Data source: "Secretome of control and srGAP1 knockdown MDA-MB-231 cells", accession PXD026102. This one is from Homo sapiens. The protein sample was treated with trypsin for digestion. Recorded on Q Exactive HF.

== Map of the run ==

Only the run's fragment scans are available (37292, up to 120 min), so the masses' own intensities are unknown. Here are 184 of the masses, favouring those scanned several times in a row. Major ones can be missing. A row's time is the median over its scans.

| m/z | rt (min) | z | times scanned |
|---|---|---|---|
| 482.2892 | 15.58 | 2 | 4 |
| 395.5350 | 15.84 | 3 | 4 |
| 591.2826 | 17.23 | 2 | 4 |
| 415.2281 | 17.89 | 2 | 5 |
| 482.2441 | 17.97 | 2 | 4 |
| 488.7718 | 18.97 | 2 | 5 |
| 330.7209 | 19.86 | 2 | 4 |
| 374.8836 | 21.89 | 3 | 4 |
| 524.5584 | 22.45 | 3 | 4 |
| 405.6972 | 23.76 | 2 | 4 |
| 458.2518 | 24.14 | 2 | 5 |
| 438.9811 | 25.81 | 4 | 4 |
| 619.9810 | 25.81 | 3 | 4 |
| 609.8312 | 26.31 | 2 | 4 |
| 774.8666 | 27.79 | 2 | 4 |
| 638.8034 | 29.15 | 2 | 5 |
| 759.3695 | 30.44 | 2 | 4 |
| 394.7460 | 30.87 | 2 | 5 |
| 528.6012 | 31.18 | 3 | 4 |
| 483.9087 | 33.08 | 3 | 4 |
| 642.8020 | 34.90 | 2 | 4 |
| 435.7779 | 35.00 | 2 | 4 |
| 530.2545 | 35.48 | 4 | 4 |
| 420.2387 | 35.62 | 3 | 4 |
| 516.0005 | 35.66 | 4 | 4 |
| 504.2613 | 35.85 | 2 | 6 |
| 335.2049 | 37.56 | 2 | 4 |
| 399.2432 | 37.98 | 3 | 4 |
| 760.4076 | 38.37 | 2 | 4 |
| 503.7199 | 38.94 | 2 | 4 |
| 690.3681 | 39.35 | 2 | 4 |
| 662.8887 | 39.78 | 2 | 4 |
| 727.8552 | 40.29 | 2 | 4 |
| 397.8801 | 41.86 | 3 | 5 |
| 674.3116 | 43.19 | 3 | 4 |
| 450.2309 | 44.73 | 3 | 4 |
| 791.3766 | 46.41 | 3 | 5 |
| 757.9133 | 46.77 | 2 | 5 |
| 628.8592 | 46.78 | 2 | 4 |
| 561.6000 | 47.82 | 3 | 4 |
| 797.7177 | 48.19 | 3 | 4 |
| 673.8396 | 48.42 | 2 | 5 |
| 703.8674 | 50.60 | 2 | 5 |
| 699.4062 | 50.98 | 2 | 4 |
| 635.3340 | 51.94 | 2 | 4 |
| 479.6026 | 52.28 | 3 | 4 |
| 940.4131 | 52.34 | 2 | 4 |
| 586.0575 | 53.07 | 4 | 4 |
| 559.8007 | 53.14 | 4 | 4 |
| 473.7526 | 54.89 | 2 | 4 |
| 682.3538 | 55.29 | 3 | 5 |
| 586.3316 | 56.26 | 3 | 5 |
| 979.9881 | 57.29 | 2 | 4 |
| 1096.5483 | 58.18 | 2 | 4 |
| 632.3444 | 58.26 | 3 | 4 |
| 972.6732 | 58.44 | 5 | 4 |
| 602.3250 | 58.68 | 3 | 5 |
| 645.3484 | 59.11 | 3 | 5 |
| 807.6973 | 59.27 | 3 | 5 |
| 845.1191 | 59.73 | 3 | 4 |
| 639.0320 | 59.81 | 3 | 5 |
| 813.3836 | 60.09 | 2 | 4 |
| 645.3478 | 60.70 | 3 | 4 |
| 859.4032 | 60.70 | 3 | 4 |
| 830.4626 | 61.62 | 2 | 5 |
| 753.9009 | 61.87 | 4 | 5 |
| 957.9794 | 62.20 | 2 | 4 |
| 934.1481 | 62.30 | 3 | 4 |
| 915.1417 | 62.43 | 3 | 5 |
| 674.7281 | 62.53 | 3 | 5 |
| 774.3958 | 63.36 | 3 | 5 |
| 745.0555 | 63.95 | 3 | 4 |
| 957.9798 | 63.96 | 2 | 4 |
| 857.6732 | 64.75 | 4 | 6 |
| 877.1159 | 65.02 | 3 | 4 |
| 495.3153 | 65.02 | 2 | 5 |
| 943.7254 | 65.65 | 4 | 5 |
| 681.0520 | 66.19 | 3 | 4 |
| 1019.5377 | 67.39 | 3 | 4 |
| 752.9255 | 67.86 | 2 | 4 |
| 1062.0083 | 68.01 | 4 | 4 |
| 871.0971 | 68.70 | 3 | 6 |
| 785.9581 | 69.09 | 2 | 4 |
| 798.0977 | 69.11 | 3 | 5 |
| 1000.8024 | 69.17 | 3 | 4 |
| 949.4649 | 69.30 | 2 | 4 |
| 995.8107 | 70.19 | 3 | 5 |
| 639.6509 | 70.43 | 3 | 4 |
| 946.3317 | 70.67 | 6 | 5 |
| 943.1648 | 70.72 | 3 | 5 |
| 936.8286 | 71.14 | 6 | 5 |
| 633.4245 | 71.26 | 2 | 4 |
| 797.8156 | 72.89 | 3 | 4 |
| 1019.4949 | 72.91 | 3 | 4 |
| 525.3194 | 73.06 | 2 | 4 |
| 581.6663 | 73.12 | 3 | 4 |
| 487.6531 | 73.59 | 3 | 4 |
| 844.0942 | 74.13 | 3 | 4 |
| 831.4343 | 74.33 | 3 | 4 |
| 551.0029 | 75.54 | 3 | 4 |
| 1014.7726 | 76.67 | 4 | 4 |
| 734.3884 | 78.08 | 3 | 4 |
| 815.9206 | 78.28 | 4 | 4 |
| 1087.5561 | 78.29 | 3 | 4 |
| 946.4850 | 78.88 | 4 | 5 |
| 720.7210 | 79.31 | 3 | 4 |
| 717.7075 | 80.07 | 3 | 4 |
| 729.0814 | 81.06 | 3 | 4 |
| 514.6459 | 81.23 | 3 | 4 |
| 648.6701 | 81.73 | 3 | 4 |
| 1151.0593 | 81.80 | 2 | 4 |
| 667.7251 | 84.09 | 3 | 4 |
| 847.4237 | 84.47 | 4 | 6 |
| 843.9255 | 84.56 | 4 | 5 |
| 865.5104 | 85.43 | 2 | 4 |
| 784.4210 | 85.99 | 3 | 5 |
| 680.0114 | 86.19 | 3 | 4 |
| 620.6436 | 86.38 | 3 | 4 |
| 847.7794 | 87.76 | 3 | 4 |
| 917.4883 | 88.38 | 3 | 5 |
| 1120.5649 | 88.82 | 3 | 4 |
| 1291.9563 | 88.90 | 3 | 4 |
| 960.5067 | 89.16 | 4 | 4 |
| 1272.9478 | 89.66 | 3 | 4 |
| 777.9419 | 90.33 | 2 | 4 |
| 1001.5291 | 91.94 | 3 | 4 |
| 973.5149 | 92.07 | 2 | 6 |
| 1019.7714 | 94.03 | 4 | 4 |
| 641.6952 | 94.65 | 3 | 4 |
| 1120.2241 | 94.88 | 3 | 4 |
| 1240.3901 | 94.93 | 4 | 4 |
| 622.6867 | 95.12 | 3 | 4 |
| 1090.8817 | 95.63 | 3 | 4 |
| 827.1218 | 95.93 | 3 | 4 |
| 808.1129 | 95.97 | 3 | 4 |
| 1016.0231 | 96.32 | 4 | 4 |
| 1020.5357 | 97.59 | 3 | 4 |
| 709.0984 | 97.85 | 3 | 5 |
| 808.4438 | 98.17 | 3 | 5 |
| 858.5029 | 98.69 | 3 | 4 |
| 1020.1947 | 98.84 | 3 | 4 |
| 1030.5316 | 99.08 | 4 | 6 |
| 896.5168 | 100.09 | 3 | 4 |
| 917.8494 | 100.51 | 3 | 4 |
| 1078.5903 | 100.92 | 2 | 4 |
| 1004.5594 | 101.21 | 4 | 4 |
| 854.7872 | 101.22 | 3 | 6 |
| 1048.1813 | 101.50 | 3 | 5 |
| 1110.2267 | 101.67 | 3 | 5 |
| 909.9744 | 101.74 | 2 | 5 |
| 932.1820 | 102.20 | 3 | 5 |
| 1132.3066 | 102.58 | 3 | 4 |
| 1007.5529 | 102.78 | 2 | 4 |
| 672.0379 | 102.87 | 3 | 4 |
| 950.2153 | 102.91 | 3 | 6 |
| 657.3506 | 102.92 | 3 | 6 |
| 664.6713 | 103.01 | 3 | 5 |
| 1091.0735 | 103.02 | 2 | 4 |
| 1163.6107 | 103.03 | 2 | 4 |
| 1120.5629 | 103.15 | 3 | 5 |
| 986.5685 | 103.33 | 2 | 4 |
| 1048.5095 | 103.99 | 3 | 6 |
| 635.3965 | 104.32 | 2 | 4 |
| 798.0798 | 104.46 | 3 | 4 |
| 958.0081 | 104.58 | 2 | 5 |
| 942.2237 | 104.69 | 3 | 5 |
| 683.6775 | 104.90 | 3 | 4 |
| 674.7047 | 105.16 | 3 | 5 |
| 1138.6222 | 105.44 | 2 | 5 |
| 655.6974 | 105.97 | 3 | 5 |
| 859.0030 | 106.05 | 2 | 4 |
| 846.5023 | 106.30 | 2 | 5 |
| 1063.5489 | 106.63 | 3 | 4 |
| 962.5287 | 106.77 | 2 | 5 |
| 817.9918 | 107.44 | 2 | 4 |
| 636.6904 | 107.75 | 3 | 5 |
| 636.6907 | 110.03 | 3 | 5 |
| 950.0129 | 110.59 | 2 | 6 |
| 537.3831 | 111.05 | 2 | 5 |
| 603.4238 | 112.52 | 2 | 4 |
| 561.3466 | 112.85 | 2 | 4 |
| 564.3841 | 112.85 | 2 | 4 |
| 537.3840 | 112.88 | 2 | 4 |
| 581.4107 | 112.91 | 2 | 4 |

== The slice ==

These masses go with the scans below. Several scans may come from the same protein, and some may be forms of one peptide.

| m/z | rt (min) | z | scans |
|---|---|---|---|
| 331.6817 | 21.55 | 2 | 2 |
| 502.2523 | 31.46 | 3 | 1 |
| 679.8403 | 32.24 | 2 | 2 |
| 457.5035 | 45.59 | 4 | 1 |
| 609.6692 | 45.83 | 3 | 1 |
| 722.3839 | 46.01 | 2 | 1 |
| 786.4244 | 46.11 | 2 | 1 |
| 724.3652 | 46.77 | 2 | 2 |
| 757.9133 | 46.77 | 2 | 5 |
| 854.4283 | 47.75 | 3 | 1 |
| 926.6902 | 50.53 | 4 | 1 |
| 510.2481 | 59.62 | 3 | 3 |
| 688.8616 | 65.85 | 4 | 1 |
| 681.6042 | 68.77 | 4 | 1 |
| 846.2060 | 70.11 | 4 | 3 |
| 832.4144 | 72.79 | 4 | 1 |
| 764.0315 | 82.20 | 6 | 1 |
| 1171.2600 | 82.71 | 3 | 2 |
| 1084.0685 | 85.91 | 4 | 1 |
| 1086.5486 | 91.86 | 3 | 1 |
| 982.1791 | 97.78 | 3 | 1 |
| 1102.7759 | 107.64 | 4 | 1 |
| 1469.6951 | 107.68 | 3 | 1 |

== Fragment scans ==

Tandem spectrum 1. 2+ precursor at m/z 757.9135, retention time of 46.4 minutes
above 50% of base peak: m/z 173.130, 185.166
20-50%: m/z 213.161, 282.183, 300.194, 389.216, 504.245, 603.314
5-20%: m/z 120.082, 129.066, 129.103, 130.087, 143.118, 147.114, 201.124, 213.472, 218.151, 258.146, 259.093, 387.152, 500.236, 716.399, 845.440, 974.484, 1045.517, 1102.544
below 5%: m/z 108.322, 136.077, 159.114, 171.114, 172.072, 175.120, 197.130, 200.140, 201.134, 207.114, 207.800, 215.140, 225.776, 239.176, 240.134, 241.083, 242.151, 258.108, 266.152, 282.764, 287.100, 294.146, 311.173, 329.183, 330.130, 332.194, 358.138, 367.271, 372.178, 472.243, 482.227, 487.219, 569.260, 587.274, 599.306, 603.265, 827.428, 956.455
Putative peptide: LVSIGAEEIVDGNAK
Confidence: confident, 99%
Other contenders: none
Explained peaks: y1 (147.114); y2 (218.151); y3 (332.194); y4 (389.216); y5 (504.245); y6 (603.314); y7 (716.399); y8 (845.440); y9 (974.484); y10 (1045.517); y11 (1102.544); b2 (213.161); b3 (300.194); y1-H2O (129.103); y1-NH3 (130.087); y2-H2O (200.140); y2-NH3 (201.124); y5-NH3 (487.219); y8-H2O (827.428); b3-H2O (282.183); a2 (185.166); internal GA (129.066); internal IG-CO (143.118); internal IG (171.114); internal GN (172.072); internal SIG-H2O (240.134); internal EE-H2O (241.083); internal IGA (242.151); internal GAE (258.108); internal SIG (258.146); internal EE (259.093); internal DGN (287.100); internal SIGA (329.183); internal AEE (330.130); internal DGNA (358.138); internal EEI (372.178); internal GAEE (387.152)

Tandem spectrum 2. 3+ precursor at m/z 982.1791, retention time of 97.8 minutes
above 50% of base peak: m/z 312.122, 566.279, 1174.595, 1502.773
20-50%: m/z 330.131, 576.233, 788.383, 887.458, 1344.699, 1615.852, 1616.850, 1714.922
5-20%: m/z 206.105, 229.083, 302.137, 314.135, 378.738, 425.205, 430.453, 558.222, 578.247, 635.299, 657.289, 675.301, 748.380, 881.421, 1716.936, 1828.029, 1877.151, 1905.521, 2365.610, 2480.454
Putative peptide: [Acetyl]-ADTLPSEFDVIVIGTGLPESIIAAAC[Carbamidomethyl]SR
Confidence: fairly confident, 90%
Other contenders: none
Explained peaks: y6 (635.299); y7 (748.380); y11 (1174.595); y13 (1344.699); y15 (1502.773); y16 (1615.852); y17 (1714.922); b2 (229.083); b3 (330.131); b3-H2O (312.122); b4-H2O (425.205); a3 (302.137); internal PSE (314.135); internal PSEFD (576.233); internal PSEFDV (675.301); y16 isotope (1616.850)

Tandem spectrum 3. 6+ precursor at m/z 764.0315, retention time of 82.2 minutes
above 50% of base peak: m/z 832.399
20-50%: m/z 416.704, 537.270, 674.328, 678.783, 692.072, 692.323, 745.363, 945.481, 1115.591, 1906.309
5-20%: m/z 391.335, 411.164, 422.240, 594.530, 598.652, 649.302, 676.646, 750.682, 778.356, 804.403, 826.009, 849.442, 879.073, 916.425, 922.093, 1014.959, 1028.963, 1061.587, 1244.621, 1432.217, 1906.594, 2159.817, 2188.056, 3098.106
Putative peptide: RAAPFNNWM[Oxidation]ESAMEDLQDMFIVHTIEEIEGLISAHDQFK
Confidence: doubtful, 30%
Other contenders: RAAPFNNWMESAM[Oxidation]EDLQDMFIVHTIEEIEGLISAHDQFK [doubtful, 15%]; RAAPFNNWMESAMEDLQDM[Oxidation]FIVHTIEEIEGLISAHDQFK [doubtful, 15%]
Explained peaks, taking the likeliest candidate: y3 (422.240); y4 (537.270); y5 (674.328); y6 (745.363); y7 (832.399); y7++ (416.704); y8 (945.481); y10 (1115.591); y11 (1244.621); internal SAHD (411.164)

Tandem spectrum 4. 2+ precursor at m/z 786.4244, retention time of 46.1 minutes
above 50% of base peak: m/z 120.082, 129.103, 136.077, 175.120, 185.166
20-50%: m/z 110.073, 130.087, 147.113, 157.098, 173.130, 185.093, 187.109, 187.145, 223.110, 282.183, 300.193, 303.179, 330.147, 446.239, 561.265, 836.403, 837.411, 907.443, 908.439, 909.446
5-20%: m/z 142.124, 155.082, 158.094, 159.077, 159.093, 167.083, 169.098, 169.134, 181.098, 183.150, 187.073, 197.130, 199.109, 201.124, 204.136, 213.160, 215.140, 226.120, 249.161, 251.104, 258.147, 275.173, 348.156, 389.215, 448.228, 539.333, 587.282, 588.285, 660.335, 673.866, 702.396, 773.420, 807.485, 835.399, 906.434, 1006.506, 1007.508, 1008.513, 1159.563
Putative peptide: not identified

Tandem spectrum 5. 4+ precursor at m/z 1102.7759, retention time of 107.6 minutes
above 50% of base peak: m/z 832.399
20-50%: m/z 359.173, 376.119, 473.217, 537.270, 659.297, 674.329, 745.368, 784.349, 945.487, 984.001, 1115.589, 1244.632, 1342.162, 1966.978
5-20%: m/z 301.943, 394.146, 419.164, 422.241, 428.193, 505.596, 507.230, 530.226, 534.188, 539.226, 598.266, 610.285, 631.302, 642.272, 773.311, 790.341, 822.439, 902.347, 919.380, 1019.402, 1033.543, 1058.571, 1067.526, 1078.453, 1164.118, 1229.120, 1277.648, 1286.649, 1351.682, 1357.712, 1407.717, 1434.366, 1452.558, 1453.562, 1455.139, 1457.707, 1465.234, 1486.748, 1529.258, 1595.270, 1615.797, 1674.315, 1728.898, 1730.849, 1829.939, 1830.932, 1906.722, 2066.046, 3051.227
Putative peptide: AAPFNNWMESAMEDLQDMFIVHTIEEIEGLISAHDQFK picked at isotope +1
Confidence: tentative, 45%
Other contenders: AAPFNNWMESAMEDLQ[Deamidated]DMFIVHTIEEIEGLISAHDQFK [tentative, 40%]
Explained peaks, taking the likeliest candidate: y3 (422.241); y4 (537.270); y5 (674.329); y6 (745.368); y7 (832.399); y8 (945.487); y9 (1058.571); y10 (1115.589); y11 (1244.632); y12 (1357.712); y13 (1486.748); y14 (1615.797); y15 (1728.898); y16 (1829.939); y17 (1966.978); y17++ (984.001); y18 (2066.046); y18++ (1033.543); y21++ (1229.120); y22++ (1286.649); y26++ (1529.258); y22-H2O++ (1277.648); y23-NH3++ (1342.162); b6-NH3 (598.266); b7-NH3 (784.349); internal PFN (359.173); internal MED (376.119); internal DMF (394.146); internal MESA (419.164); internal PFNN (473.217); internal DMFI (507.230); internal PFNNW (659.297); internal PFNNWM (790.341); y16 isotope (1830.932)

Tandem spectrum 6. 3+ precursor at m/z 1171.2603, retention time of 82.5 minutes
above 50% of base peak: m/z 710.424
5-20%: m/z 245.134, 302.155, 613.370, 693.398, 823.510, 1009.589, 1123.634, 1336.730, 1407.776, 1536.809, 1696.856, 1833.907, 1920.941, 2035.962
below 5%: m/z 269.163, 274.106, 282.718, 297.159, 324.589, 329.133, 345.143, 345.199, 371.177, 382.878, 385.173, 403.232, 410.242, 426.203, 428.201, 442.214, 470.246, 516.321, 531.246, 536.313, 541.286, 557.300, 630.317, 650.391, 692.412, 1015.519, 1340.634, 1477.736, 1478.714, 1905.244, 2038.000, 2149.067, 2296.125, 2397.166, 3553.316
Putative peptide: MLGASVATGDVITFLDSHC[Carbamidomethyl]EANVNWLPPLLDR
Confidence: confident, 99%
Other contenders: none
Explained peaks: y3 (403.232); y4 (516.321); y5 (613.370); y6 (710.424); y7 (823.510); y8 (1009.589); y9 (1123.634); y11 (1336.730); y12 (1407.776); y13 (1536.809); y14 (1696.856); y15 (1833.907); y16 (1920.941); y17 (2035.962); y18 (2149.067); y19 (2296.125); y20 (2397.166); b2 (245.134); b3 (302.155); b7 (630.317); y6-H2O (692.412); y6-NH3 (693.398); b5-H2O (442.214); b6-H2O (541.286); internal TGD (274.106); internal ATGD (345.143); internal PPLLD (536.313)

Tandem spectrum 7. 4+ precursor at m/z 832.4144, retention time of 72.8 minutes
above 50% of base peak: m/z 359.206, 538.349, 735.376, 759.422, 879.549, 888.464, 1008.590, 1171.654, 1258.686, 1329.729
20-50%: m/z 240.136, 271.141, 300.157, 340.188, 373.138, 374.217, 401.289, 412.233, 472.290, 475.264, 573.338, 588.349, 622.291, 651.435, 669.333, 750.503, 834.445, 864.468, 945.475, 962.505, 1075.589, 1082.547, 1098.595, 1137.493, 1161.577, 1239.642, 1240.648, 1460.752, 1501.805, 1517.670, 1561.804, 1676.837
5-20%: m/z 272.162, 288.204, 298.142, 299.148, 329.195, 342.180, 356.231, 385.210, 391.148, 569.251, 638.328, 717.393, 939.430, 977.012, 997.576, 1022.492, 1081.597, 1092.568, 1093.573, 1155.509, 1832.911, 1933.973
Putative peptide: AVEKFGEENIEVYHSYFWPLEWTIPSR
Confidence: fairly confident, 90%
Other contenders: none
Explained peaks: y3 (359.206); y4 (472.290); y5 (573.338); y6 (759.422); y7 (888.464); y9 (1098.595); b3 (300.157); b25+++ (1022.492); y3-NH3 (342.180); b16-H2O++ (939.430); a3 (272.162)

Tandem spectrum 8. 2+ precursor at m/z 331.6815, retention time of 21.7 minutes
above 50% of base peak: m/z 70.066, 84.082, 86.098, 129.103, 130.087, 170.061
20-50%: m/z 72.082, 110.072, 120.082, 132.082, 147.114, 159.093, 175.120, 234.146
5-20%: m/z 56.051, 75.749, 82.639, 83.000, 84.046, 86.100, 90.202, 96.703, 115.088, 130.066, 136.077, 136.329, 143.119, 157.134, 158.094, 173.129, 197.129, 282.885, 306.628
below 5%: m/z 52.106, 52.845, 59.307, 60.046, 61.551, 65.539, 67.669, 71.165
Putative peptide: no reliable match

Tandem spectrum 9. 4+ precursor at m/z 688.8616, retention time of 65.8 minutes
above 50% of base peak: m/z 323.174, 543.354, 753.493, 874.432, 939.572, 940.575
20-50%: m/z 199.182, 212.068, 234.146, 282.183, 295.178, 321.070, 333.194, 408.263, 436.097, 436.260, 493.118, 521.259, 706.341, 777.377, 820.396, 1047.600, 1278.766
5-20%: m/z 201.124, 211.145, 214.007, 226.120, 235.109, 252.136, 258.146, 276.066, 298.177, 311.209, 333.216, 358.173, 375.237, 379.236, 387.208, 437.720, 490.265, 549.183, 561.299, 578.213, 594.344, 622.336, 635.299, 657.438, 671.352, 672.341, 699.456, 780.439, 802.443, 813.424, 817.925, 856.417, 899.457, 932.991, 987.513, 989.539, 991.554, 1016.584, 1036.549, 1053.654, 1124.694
Putative peptide: LIC[Carbamidomethyl]C[Carbamidomethyl]DILDVLDKH[Carbamidomethyl]LIPAANTGESK
Confidence: doubtful, 20%
Other contenders: LIC[Carbamidomethyl]C[Carbamidomethyl]DILDVLDK[Carbamidomethyl]HLIPAANTGESK [doubtful, 5%]; LIC[Carbamidomethyl]C[Carbamidomethyl]DILD[Carbamidomethyl]VLDKHLIPAANTGESK [doubtful, 5%]
Explained peaks, taking the likeliest candidate: y2 (234.146); y5 (521.259); y6 (635.299); y7 (706.341); y8 (777.377); y9 (874.432); y9++ (437.720); y10 (987.513); y17++ (932.991); y17+++ (622.336); y18++ (989.539); b3 (387.208); y9-H2O (856.417); a2 (199.182); internal IPA (282.183); internal AANT (358.173); internal C[Carbamidomethyl]C[Carbamidomethyl]D (436.097); internal IC[Carbamidomethyl]C[Carbamidomethyl]D (549.183)

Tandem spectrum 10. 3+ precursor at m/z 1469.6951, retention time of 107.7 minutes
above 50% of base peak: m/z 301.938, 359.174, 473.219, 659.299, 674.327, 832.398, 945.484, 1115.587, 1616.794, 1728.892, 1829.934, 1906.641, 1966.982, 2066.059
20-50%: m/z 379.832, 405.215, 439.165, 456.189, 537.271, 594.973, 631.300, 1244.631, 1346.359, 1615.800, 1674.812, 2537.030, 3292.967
Putative peptide: AAPFNNWMESAMEDLQDMFIVHTIEEIEGLISAHDQFK
Confidence: fairly confident, 90%
Other contenders: none
Explained peaks: y4 (537.271); y5 (674.327); y7 (832.398); y8 (945.484); y10 (1115.587); y11 (1244.631); y14 (1615.800); y15 (1728.892); y16 (1829.934); y17 (1966.982); y18 (2066.059); y3-NH3 (405.215); internal PFN (359.174); internal PFNN (473.219); internal PFNNW (659.299); y14 isotope (1616.794)

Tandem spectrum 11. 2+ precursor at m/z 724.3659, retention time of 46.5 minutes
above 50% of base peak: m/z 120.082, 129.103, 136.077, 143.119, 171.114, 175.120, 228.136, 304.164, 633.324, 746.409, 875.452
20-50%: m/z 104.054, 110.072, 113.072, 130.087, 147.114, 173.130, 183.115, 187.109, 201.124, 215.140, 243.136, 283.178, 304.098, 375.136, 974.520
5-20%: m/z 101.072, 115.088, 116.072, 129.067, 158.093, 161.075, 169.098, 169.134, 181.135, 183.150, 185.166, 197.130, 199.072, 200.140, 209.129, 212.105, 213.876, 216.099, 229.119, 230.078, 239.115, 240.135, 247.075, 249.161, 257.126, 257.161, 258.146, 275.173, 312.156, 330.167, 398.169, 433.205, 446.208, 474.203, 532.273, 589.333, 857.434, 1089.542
Putative peptide: VAGMDVELTVEER
Confidence: confident, 99%
Other contenders: none
Explained peaks: y1 (175.120); y2 (304.164); y3 (433.205); y4 (532.273); y5 (633.324); y6 (746.409); y7 (875.452); y8 (974.520); y9 (1089.542); b2 (171.114); b3 (228.136); b5 (474.203); y1-NH3 (158.093); y7-H2O (857.434); a2 (143.119); a3 (200.140); a5 (446.208); internal AG-CO (101.072); internal AG (129.067); internal TV-CO (173.130); internal TV-H2O (183.115); internal LT-H2O (197.130); internal TV (201.124); internal LT (215.140); internal VE (229.119); internal EL (243.136); internal MD (247.075); internal GMD (304.098); internal TVE-H2O (312.156); internal TVE (330.167); internal AGMD (375.136); Imm-M (104.054)

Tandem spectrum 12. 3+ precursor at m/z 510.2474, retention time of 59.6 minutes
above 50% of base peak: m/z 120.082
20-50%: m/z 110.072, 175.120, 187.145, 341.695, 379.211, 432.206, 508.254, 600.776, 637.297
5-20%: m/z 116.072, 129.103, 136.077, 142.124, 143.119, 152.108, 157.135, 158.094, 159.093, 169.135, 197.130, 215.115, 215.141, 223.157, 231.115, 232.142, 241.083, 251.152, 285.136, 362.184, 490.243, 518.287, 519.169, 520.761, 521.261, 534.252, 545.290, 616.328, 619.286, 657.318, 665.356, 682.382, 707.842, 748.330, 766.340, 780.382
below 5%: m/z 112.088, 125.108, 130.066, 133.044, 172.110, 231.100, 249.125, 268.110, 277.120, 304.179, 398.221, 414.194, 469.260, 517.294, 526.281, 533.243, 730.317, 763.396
Putative peptide: FFHLAFEEEFGR
Confidence: fairly confident, 90%
Other contenders: none
Explained peaks: y1 (175.120); y2 (232.142); y3 (379.211); y4 (508.254); y5 (637.297); y6 (766.340); b3 (432.206); b4 (545.290); b5 (616.328); b6 (763.396); y1-NH3 (158.094); y2-NH3 (215.115); y3-NH3 (362.184); y4-H2O (490.243); y5-H2O (619.286); y6-H2O (748.330); b3-H2O (414.194); a4 (517.294); internal HL-CO (223.157); internal FE-CO (249.125); internal HL (251.152); internal FE (277.120); internal FH (285.136); internal FHL (398.221); internal FHLA (469.260); Imm-H (110.072); Imm-R-NH3 (112.088); Imm-F (120.082)

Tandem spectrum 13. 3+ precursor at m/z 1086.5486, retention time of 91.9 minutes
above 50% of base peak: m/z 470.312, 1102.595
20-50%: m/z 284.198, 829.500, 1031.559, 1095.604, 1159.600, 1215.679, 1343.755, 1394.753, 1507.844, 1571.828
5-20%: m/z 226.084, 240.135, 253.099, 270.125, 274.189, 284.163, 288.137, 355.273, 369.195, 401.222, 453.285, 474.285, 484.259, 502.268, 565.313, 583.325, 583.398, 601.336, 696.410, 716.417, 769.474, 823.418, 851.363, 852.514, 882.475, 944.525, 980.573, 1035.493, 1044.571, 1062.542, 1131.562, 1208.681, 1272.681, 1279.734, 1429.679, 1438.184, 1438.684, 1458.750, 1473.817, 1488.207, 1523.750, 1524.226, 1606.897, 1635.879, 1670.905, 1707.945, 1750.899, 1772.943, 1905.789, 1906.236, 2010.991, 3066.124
Putative peptide: VLAVNQENEHLMEDYEKLASDLLEWIR
Confidence: confident, 99%
Other contenders: none
Explained peaks: y3 (474.285); y5 (716.417); y6 (829.500); y7 (944.525); y8 (1031.559); y9 (1102.595); y10 (1215.679); y13 (1635.879); y14 (1750.899); y16 (2010.991); y17++ (1062.542); y23++ (1438.184); b3 (284.198); y23-NH3++ (1429.679); y23++ isotope (1438.684)
Likely also present: TLWTVLDAIDQM[Oxidation]WLPVVR, charge 2, m/z 1086.59; its peaks: y2 (274.189); b3 (401.222); y4 (470.312); b4 (502.268); y5 (583.398); b5 (601.336); y6 (769.474); y8 (1044.571); y9 (1159.600); y10 (1272.681); y12 (1458.750); y13 (1571.828); y14 (1670.905)

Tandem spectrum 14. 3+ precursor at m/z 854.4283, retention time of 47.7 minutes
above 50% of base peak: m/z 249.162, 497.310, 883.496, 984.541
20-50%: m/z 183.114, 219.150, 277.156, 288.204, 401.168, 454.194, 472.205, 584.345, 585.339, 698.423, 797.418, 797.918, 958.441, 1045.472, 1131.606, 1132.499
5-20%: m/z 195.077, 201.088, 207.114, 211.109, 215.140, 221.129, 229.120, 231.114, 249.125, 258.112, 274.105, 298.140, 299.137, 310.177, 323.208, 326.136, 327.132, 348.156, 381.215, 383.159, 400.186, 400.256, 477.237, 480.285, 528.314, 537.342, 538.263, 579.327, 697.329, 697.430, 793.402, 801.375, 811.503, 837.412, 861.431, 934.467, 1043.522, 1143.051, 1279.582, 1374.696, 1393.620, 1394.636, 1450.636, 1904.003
Putative peptide: YLAEFATGN[Deamidated]DRKEAAENSLVAYK
Confidence: tentative, 55%
Other contenders: YLAEFATGNDRKEAAEN[Deamidated]SLVAYK [doubtful, 10%]
Explained peaks, taking the likeliest candidate: y2 (310.177); y3 (381.215); y4 (480.285); y14++ (797.418); y21++ (1143.051); b2 (277.156); b4 (477.237); a2 (249.162); y14++ isotope (797.918)

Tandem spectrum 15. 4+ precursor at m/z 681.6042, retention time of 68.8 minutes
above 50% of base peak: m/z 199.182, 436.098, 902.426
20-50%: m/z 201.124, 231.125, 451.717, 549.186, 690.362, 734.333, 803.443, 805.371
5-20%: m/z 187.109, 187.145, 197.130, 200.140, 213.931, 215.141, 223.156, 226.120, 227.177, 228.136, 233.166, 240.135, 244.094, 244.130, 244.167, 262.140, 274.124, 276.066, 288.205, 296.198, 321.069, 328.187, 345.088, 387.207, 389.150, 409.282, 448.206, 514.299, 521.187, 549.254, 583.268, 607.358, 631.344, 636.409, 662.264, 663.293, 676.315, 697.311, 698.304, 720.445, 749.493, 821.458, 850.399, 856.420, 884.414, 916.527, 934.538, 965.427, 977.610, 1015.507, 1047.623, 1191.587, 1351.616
Putative peptide: LIC[Carbamidomethyl]C[Carbamidomethyl]DILDVLDKHLIPAANTGES[Formyl]K
Confidence: tentative, 40%
Other contenders: none
Explained peaks: y2 (262.140); y4 (448.206); y5 (549.254); y6 (663.293); y7 (734.333); y8 (805.371); y9 (902.426); y9++ (451.717); y10 (1015.507); b2 (227.177); b3 (387.207); b5 (662.264); y2-H2O (244.130); y9-H2O (884.414); a2 (199.182); internal PAA (240.135); internal LDV (328.187); internal C[Carbamidomethyl]DI (389.150); internal C[Carbamidomethyl]C[Carbamidomethyl]D (436.098)

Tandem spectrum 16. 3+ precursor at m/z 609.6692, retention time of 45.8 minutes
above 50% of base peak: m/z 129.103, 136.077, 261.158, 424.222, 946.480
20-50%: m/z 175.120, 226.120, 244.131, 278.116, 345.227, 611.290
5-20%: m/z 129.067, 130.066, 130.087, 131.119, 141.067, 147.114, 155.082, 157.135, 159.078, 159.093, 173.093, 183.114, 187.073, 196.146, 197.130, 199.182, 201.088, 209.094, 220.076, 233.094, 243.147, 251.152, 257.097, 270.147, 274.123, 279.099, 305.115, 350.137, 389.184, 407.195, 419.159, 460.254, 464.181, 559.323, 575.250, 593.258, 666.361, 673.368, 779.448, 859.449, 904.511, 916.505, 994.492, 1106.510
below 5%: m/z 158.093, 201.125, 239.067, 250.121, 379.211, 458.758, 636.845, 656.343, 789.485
Putative peptide: QLEAIDQLHLEYAKR
Confidence: fairly confident, 90%
Other contenders: none
Explained peaks: y1 (175.120); y5 (666.361); y6 (779.448); y7 (916.505); y7++ (458.758); y10++ (636.845); y1-NH3 (158.093); b4-H2O (424.222); internal QLH (379.211); Imm-Y (136.077)
Likely also present: IC[Carbamidomethyl]SWNVDGLR, charge 2, m/z 610.30; its peaks: b2 (274.123); y3 (345.227); y4 (460.254); y5 (559.323); y6 (673.368); y7 (859.449); y8 (946.480); y9 (1106.510)

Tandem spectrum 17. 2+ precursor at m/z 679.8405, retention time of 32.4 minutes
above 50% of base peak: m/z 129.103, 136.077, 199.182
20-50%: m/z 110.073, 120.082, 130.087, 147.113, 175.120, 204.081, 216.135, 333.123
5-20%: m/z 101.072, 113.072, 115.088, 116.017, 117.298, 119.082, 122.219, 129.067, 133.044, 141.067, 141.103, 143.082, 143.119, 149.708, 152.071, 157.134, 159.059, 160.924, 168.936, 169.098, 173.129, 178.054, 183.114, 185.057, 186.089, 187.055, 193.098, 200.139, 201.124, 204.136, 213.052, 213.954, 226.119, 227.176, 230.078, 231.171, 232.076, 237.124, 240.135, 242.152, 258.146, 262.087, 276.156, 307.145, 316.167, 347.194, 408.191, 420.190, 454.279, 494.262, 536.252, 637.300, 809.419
Putative peptide: none found

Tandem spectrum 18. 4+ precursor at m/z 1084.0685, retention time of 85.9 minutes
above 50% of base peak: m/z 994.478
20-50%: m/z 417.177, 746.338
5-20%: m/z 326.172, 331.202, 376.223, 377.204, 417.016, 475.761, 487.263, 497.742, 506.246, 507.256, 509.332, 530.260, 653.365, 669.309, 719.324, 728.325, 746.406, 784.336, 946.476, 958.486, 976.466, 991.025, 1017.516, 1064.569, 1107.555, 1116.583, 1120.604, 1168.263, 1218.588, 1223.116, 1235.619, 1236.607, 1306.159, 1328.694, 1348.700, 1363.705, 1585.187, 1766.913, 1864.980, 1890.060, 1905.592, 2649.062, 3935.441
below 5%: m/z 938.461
Putative peptide: VLYVGGLAEEVDDKVLHAAFIPFGDITDIQIPLDYETEK
Confidence: fairly confident, 90%
Other contenders: none
Explained peaks: y3 (377.204); y4 (506.246); y5 (669.309); y6 (784.336); y8 (994.478); y8++ (497.742); y9 (1107.555); y10 (1235.619); y11 (1348.700); b3 (376.223); b21++ (1120.604); b25++ (1328.694); y8-H2O (976.466); y10-NH3 (1218.588); internal PLD (326.172); internal PFGD (417.177); internal PFGDI (530.260); internal PLDYET (719.324)

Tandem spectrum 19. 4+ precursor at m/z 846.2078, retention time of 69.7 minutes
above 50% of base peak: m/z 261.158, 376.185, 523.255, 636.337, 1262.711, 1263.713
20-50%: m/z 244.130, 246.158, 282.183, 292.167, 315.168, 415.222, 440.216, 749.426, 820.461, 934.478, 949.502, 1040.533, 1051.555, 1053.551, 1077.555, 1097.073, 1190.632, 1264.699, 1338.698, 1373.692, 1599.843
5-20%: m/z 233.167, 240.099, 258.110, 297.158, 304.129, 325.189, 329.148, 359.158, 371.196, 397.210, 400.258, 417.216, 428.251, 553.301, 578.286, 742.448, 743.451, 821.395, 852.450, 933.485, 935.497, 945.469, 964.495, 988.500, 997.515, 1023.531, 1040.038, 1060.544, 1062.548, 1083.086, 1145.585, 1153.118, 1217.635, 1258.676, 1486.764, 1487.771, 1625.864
Putative peptide: SIVDYKPNLDLLEQQH[Carbamidomethyl]QLIQEALIFDNK
Confidence: leaning, 65%
Other contenders: SIVDYKPNLDLLE[Carbamidomethyl]QQHQLIQEALIFDNK [doubtful, 10%]
Explained peaks, taking the likeliest candidate: y2 (261.158); y3 (376.185); y4 (523.255); y5 (636.337); y6 (749.426); y7 (820.461); y8 (949.502); y9 (1077.555); y10 (1190.632); y13 (1625.864); y17++ (1062.548); y22++ (1338.698); y23+++ (935.497); b4 (415.222); b5 (578.286); b10 (1145.585); b11 (1258.676); b17++ (1040.038); b19++ (1153.118); y2-NH3 (244.130); y3-NH3 (359.158); y9-NH3 (1060.544); y16-NH3++ (997.515); y17-H2O++ (1053.551); b3-H2O (282.183); b4-H2O (397.210); internal EQ-H2O (240.099); internal EQ (258.110); internal YK (292.167); internal PNL (325.189); internal QEA (329.148); internal LEQ (371.196); internal PNLD (440.216); internal PNLDL (553.301)

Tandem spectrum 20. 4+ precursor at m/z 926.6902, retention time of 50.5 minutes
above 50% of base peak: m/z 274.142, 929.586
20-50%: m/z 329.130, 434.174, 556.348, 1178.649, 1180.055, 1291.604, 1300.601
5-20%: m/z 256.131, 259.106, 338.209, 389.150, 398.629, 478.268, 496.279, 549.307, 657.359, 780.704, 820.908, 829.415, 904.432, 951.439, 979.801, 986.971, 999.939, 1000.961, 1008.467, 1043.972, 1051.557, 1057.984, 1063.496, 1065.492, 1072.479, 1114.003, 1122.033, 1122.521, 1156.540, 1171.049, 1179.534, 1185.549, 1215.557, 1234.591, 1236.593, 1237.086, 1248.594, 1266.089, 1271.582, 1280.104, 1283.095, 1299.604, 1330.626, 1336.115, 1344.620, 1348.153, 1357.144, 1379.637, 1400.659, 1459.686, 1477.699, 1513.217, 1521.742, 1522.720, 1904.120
Putative peptide: EILGTAQSVGC[Carbamidomethyl]NVDGRHPHDIIDDINSGAVEC[Carbamidomethyl]PAS
Confidence: tentative, 60%
Other contenders: none
Explained peaks: y3 (274.142); y4 (434.174); b16++ (829.415); b20++ (1072.479); b24++ (1300.601); b25++ (1357.144); b29++ (1521.742); y3-H2O (256.131); y21-NH3++ (1122.033); y22-NH3++ (1179.534); b3-H2O (338.209); b5-H2O (496.279); b16-NH3++ (820.908); b20-H2O++ (1063.496); b23-NH3++ (1234.591); b24-H2O++ (1291.604); b25-H2O++ (1348.153); b28-NH3++ (1477.699); b29-NH3++ (1513.217); internal NSG (259.106); internal C[Carbamidomethyl]PA (329.130); internal VEC[Carbamidomethyl] (389.150)

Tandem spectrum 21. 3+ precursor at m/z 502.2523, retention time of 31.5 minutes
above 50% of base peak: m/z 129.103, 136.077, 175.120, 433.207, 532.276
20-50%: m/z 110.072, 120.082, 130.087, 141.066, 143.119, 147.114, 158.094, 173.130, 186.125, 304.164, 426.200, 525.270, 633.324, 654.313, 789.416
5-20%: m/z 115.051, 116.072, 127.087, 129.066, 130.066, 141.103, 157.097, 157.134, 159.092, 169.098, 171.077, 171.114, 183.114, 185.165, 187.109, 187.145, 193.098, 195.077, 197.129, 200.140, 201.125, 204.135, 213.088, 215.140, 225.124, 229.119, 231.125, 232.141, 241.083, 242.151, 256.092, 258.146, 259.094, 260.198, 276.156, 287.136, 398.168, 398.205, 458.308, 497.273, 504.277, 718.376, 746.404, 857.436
Against scan 11, this peptide measures about 57.02 Da heavier. The peaks in common include that scan's y1, y2, y3, y4, y5 and y6.
Putative peptide: [Carbamidomethyl]-VAGMDVELTVEER
Confidence: tentative, 50%
Other contenders: VAGMD[Carbamidomethyl]VELTVEER [doubtful, 10%]; VAGM[Carbamidomethyl]DVELTVEER [doubtful, 5%]
Explained peaks, taking the likeliest candidate: y1 (175.120); y2 (304.164); y3 (433.207); y4 (532.276); y5 (633.324); y6 (746.404); b1 (157.097); y1-NH3 (158.094); y2-NH3 (287.136); y7-H2O (857.436); a1 (129.103); a2 (200.140)

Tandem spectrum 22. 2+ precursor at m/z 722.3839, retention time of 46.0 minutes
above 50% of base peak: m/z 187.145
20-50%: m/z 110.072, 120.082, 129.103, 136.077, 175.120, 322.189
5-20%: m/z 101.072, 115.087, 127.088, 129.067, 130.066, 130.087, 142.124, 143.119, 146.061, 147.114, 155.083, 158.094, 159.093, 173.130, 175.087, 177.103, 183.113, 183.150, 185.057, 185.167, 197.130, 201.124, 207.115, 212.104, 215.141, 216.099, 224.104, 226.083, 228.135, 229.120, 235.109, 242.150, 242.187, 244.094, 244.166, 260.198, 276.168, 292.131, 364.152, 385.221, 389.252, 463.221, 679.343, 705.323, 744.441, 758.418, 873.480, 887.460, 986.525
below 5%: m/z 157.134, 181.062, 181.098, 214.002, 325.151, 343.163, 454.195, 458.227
Putative peptide: no reliable match

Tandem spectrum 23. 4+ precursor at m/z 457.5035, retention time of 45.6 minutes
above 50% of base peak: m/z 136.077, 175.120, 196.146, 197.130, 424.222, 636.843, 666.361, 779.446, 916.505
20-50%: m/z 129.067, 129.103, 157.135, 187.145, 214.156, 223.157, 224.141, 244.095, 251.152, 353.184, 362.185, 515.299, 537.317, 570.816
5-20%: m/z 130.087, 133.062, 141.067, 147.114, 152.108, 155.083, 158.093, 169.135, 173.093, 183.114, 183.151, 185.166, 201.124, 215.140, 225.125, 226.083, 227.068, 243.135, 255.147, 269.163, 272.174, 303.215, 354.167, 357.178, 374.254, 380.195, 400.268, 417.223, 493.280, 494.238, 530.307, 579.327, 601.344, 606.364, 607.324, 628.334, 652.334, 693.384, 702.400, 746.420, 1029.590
Same neutral mass as scan 16, in a different charge state and at about the same time. Recurring here: that scan's y1, y5, y6, y7 and y10++.
Putative peptide: QLEAIDQLHLEYAKR
Confidence: confident, 99%
Other contenders: none
Explained peaks: y1 (175.120); y2 (303.215); y3 (374.254); y4 (537.317); y4++ (269.163); y5 (666.361); y6 (779.446); y7 (916.505); y8 (1029.590); y8++ (515.299); y9++ (579.327); y10++ (636.843); y11++ (693.384); y1-NH3 (158.093); y9-NH3++ (570.816); y10-NH3++ (628.334); b2-H2O (224.141); b2-NH3 (225.125); b3-H2O (353.184); b3-NH3 (354.167); b4-H2O (424.222); b6-H2O (652.334); a2 (214.156); internal LE-CO (215.140); internal LH-CO (223.157); internal LE (243.135); internal DQ (244.095); internal LH (251.152); internal IDQ (357.178); internal HLE-H2O (362.185); internal HLE (380.195); internal LHLE (493.280); internal DQLH (494.238); Imm-Y (136.077)

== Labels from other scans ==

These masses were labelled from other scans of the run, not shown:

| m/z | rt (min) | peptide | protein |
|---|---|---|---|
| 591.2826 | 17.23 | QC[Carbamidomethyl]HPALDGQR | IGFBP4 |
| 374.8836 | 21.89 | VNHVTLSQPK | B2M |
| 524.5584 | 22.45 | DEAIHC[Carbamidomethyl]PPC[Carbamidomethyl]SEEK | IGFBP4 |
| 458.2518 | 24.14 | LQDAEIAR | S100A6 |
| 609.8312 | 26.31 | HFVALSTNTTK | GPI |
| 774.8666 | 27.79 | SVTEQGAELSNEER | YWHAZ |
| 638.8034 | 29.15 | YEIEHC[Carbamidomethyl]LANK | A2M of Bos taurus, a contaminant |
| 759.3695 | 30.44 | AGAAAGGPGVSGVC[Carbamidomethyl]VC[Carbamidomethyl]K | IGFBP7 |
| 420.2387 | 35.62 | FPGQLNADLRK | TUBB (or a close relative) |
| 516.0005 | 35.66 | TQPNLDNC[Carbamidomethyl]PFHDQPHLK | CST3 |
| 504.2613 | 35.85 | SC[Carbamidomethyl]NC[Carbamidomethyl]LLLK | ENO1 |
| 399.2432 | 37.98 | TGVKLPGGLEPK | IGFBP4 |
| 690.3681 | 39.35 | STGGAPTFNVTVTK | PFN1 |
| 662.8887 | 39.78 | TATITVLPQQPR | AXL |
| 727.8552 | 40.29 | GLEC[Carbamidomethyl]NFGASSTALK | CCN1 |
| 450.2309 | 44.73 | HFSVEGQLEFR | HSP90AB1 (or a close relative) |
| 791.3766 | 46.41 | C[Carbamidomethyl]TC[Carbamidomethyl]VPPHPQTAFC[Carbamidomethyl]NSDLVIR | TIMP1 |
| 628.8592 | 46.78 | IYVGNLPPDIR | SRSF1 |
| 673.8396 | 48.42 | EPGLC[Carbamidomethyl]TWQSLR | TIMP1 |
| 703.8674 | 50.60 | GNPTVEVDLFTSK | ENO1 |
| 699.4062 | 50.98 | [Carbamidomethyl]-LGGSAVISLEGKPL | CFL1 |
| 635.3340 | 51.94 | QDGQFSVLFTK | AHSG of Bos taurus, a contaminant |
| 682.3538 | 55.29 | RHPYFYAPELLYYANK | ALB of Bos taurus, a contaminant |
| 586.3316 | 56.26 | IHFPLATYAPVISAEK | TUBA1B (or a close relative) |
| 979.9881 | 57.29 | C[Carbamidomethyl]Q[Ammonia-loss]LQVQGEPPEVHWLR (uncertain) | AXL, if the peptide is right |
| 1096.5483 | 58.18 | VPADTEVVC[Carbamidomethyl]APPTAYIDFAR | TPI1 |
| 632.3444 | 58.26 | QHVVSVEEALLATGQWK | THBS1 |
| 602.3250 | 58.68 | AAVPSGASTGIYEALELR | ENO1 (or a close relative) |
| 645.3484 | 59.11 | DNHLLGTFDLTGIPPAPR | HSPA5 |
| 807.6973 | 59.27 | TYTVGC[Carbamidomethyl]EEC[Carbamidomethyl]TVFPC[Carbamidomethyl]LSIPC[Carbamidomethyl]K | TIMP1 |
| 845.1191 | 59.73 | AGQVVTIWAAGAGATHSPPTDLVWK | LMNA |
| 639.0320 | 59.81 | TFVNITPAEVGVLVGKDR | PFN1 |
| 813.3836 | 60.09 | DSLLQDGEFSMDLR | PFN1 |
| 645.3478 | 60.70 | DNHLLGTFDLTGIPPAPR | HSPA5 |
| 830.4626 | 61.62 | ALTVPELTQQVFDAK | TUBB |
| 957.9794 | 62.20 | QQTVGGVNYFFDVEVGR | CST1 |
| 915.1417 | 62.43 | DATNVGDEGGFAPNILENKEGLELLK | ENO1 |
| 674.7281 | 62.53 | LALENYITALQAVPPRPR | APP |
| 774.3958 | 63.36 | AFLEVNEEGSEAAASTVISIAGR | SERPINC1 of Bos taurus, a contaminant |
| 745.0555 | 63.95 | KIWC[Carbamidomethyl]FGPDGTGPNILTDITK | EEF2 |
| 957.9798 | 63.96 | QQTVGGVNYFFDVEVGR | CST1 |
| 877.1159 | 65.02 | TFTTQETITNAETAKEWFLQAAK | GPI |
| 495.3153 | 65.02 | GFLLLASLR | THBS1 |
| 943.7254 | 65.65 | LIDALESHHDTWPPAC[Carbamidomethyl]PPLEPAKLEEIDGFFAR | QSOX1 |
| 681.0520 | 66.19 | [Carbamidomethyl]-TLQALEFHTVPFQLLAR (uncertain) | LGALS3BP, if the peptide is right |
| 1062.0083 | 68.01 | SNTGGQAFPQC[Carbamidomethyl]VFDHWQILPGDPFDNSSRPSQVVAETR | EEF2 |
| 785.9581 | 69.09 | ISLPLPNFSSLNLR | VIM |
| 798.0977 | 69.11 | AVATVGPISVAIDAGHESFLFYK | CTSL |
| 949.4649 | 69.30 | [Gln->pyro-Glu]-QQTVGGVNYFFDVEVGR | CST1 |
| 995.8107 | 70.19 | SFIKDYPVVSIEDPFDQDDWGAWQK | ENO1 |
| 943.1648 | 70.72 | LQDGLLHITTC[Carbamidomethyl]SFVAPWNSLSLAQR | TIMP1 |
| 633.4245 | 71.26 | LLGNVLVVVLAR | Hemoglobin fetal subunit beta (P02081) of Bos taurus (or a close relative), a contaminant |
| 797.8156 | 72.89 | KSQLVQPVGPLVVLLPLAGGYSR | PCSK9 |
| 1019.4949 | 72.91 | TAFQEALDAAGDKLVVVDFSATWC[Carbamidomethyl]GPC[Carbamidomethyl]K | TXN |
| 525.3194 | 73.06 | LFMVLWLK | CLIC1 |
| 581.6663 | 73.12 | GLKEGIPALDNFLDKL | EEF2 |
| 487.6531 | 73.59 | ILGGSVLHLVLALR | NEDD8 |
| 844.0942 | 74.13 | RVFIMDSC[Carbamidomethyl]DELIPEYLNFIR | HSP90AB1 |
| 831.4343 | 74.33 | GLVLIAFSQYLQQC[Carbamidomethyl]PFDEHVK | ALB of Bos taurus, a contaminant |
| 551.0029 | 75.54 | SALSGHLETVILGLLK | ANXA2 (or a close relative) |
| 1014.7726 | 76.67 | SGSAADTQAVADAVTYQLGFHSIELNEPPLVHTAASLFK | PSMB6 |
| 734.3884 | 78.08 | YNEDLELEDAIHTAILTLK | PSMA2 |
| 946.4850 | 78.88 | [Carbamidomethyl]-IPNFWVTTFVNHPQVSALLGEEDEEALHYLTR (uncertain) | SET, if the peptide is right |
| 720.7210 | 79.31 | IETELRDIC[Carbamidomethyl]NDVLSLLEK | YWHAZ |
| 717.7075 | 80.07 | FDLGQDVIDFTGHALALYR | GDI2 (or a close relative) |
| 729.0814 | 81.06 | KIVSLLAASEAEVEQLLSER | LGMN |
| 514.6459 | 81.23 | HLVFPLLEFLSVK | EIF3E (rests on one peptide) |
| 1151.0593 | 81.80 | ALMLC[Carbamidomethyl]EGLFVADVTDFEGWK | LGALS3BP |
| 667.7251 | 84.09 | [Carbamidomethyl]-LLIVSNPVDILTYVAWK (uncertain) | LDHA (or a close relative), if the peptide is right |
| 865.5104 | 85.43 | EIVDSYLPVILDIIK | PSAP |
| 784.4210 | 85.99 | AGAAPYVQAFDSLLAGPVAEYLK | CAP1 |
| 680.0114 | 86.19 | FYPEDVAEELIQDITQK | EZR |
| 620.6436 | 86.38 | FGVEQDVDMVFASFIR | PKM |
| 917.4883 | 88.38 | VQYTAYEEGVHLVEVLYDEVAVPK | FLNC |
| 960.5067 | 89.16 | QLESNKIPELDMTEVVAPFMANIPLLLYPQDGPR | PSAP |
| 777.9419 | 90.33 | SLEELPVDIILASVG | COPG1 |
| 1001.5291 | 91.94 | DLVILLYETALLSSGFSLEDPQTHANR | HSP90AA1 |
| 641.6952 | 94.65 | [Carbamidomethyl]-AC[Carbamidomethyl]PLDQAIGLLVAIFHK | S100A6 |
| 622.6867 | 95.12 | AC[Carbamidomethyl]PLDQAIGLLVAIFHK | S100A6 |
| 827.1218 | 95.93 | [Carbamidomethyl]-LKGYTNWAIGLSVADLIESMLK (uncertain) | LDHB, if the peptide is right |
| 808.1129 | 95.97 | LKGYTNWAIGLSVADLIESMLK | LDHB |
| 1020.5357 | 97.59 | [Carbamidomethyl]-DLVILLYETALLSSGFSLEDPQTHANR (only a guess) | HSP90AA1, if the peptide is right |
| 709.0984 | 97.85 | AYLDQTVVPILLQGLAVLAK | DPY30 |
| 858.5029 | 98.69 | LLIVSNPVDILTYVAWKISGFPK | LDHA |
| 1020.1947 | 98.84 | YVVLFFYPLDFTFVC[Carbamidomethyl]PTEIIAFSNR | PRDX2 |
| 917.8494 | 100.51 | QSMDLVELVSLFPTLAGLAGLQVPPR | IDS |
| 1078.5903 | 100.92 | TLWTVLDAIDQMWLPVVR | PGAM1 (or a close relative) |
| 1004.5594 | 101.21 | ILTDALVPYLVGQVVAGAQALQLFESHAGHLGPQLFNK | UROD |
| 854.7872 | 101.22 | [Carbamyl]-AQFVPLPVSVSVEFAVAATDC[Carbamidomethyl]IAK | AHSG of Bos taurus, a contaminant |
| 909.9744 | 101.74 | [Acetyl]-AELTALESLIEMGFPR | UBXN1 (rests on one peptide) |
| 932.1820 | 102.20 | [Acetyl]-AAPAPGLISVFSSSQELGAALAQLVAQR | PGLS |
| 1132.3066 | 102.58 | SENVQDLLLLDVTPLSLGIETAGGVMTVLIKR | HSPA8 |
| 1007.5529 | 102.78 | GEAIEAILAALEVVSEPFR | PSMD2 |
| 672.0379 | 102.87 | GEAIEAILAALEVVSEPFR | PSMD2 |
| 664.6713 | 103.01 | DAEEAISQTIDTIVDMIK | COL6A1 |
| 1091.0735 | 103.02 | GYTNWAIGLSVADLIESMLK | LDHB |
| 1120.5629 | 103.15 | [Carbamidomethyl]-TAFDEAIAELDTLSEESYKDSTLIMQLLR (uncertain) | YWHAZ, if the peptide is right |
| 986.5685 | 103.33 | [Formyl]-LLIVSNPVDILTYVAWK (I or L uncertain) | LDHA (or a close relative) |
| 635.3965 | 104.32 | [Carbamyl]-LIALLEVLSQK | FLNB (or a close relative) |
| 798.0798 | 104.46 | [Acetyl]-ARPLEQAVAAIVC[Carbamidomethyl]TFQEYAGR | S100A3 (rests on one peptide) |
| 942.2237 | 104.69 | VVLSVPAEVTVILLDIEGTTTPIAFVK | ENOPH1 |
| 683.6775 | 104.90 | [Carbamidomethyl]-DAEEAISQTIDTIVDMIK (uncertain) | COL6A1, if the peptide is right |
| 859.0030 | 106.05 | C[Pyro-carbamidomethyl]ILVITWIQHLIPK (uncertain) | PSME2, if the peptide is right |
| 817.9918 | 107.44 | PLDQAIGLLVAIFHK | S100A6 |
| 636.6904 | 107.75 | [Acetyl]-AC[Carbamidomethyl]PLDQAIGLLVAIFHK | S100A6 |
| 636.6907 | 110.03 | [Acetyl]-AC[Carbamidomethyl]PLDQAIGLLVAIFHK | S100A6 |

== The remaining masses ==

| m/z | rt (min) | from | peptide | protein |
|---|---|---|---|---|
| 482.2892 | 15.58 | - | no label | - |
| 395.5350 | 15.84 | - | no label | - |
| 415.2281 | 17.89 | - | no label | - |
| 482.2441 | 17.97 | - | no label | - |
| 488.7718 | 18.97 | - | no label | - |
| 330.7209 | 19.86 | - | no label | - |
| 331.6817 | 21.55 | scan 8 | no label | - |
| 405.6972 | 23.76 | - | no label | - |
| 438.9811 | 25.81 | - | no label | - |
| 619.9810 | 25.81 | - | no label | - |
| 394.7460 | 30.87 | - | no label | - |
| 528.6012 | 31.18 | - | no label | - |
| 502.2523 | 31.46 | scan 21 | [Carbamidomethyl]-VAGMDVELTVEER (uncertain) | YWHAE, if the peptide is right |
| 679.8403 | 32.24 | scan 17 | no label | - |
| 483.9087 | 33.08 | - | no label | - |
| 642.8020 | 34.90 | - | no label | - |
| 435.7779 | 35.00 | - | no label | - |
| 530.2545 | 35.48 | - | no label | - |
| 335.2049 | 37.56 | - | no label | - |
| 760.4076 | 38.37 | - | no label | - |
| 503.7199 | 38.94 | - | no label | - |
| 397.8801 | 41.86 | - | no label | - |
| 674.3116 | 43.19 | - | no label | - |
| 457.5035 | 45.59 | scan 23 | QLEAIDQLHLEYAKR | ACTN4 |
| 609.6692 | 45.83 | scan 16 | QLEAIDQLHLEYAKR | ACTN4 |
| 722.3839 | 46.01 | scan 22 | no label | - |
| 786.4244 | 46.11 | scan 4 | no label | - |
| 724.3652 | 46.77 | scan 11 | VAGMDVELTVEER | YWHAE |
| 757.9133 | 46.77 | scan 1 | LVSIGAEEIVDGNAK | ACTN4 |
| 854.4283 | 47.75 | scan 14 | YLAEFATGN[Deamidated]DRKEAAENSLVAYK (uncertain) | YWHAE, if the peptide is right |
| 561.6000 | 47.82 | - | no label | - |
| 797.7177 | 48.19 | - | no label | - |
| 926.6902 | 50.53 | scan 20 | EILGTAQSVGC[Carbamidomethyl]NVDGRHPHDIIDDINSGAVEC[Carbamidomethyl]PAS (uncertain) | RPL12, if the peptide is right |
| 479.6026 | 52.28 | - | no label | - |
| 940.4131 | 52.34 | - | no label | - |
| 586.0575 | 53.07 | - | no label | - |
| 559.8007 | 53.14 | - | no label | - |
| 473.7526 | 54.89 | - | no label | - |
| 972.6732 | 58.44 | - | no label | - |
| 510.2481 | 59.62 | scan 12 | FFHLAFEEEFGR | EIF3I |
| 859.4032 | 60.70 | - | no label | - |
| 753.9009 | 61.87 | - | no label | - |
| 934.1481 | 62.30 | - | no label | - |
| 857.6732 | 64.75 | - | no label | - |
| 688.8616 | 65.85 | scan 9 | LIC[Carbamidomethyl]C[Carbamidomethyl]DILDVLDKH[Carbamidomethyl]LIPAANTGESK (only a guess) | YWHAE, if the peptide is right |
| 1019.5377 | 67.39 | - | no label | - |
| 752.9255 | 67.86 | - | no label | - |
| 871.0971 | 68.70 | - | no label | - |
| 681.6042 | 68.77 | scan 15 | LIC[Carbamidomethyl]C[Carbamidomethyl]DILDVLDKHLIPAANTGES[Formyl]K (only a guess) | YWHAE, if the peptide is right |
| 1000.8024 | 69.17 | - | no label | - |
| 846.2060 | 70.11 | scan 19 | SIVDYKPNLDLLEQQH[Carbamidomethyl]QLIQEALIFDNK (uncertain) | ACTN4, if the peptide is right |
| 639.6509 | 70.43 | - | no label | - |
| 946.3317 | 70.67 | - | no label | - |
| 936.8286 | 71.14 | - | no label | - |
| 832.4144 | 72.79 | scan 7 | AVEKFGEENIEVYHSYFWPLEWTIPSR | TXNRD1 |
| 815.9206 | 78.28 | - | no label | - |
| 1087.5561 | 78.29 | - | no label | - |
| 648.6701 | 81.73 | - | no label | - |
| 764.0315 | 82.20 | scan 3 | RAAPFNNWM[Oxidation]ESAMEDLQDMFIVHTIEEIEGLISAHDQFK (only a guess) | ACTN4, if the peptide is right |
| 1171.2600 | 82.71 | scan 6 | MLGASVATGDVITFLDSHC[Carbamidomethyl]EANVNWLPPLLDR | GALNT10 |
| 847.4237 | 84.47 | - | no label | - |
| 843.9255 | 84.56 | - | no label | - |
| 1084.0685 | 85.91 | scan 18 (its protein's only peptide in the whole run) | VLYVGGLAEEVDDKVLHAAFIPFGDITDIQIPLDYETEK | PPIE (rests on one peptide) |
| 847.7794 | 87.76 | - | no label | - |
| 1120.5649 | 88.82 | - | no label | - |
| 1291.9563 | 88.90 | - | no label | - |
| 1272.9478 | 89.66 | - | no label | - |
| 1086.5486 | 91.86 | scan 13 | VLAVNQENEHLMEDYEKLASDLLEWIR | ACTN4 |
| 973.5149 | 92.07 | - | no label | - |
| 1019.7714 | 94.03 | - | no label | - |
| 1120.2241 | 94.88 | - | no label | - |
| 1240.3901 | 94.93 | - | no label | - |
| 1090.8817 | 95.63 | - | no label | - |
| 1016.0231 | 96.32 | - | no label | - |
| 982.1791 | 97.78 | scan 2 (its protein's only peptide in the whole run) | [Acetyl]-ADTLPSEFDVIVIGTGLPESIIAAAC[Carbamidomethyl]SR | CHM (rests on one peptide) |
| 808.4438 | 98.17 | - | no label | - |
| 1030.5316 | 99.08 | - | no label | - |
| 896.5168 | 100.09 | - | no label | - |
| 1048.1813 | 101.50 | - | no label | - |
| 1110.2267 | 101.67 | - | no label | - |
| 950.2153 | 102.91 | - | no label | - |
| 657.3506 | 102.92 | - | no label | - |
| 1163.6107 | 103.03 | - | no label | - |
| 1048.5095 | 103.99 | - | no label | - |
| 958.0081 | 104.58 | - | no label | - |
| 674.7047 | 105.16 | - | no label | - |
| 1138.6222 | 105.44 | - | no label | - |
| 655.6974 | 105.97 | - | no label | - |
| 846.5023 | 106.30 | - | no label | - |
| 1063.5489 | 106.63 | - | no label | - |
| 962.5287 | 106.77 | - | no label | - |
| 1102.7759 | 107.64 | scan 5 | AAPFNNWMESAMEDLQDMFIVHTIEEIEGLISAHDQFK picked at isotope +1 (uncertain) | ACTN4 |
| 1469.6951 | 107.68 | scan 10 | AAPFNNWMESAMEDLQDMFIVHTIEEIEGLISAHDQFK | ACTN4 |
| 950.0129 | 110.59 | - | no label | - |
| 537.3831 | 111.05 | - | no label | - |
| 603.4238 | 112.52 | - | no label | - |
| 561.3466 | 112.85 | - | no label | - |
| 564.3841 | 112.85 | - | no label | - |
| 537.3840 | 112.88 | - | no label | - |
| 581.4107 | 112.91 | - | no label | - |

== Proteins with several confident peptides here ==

- Scans 1, 5, 10, 13, 16 and 23: 4 peptides of Alpha-actinin-4 (ACTN4, O43707). These scans cover residues 126-140, 284-310 and 522-574 of its 911 residues. Scans 3 and 19 may belong here too.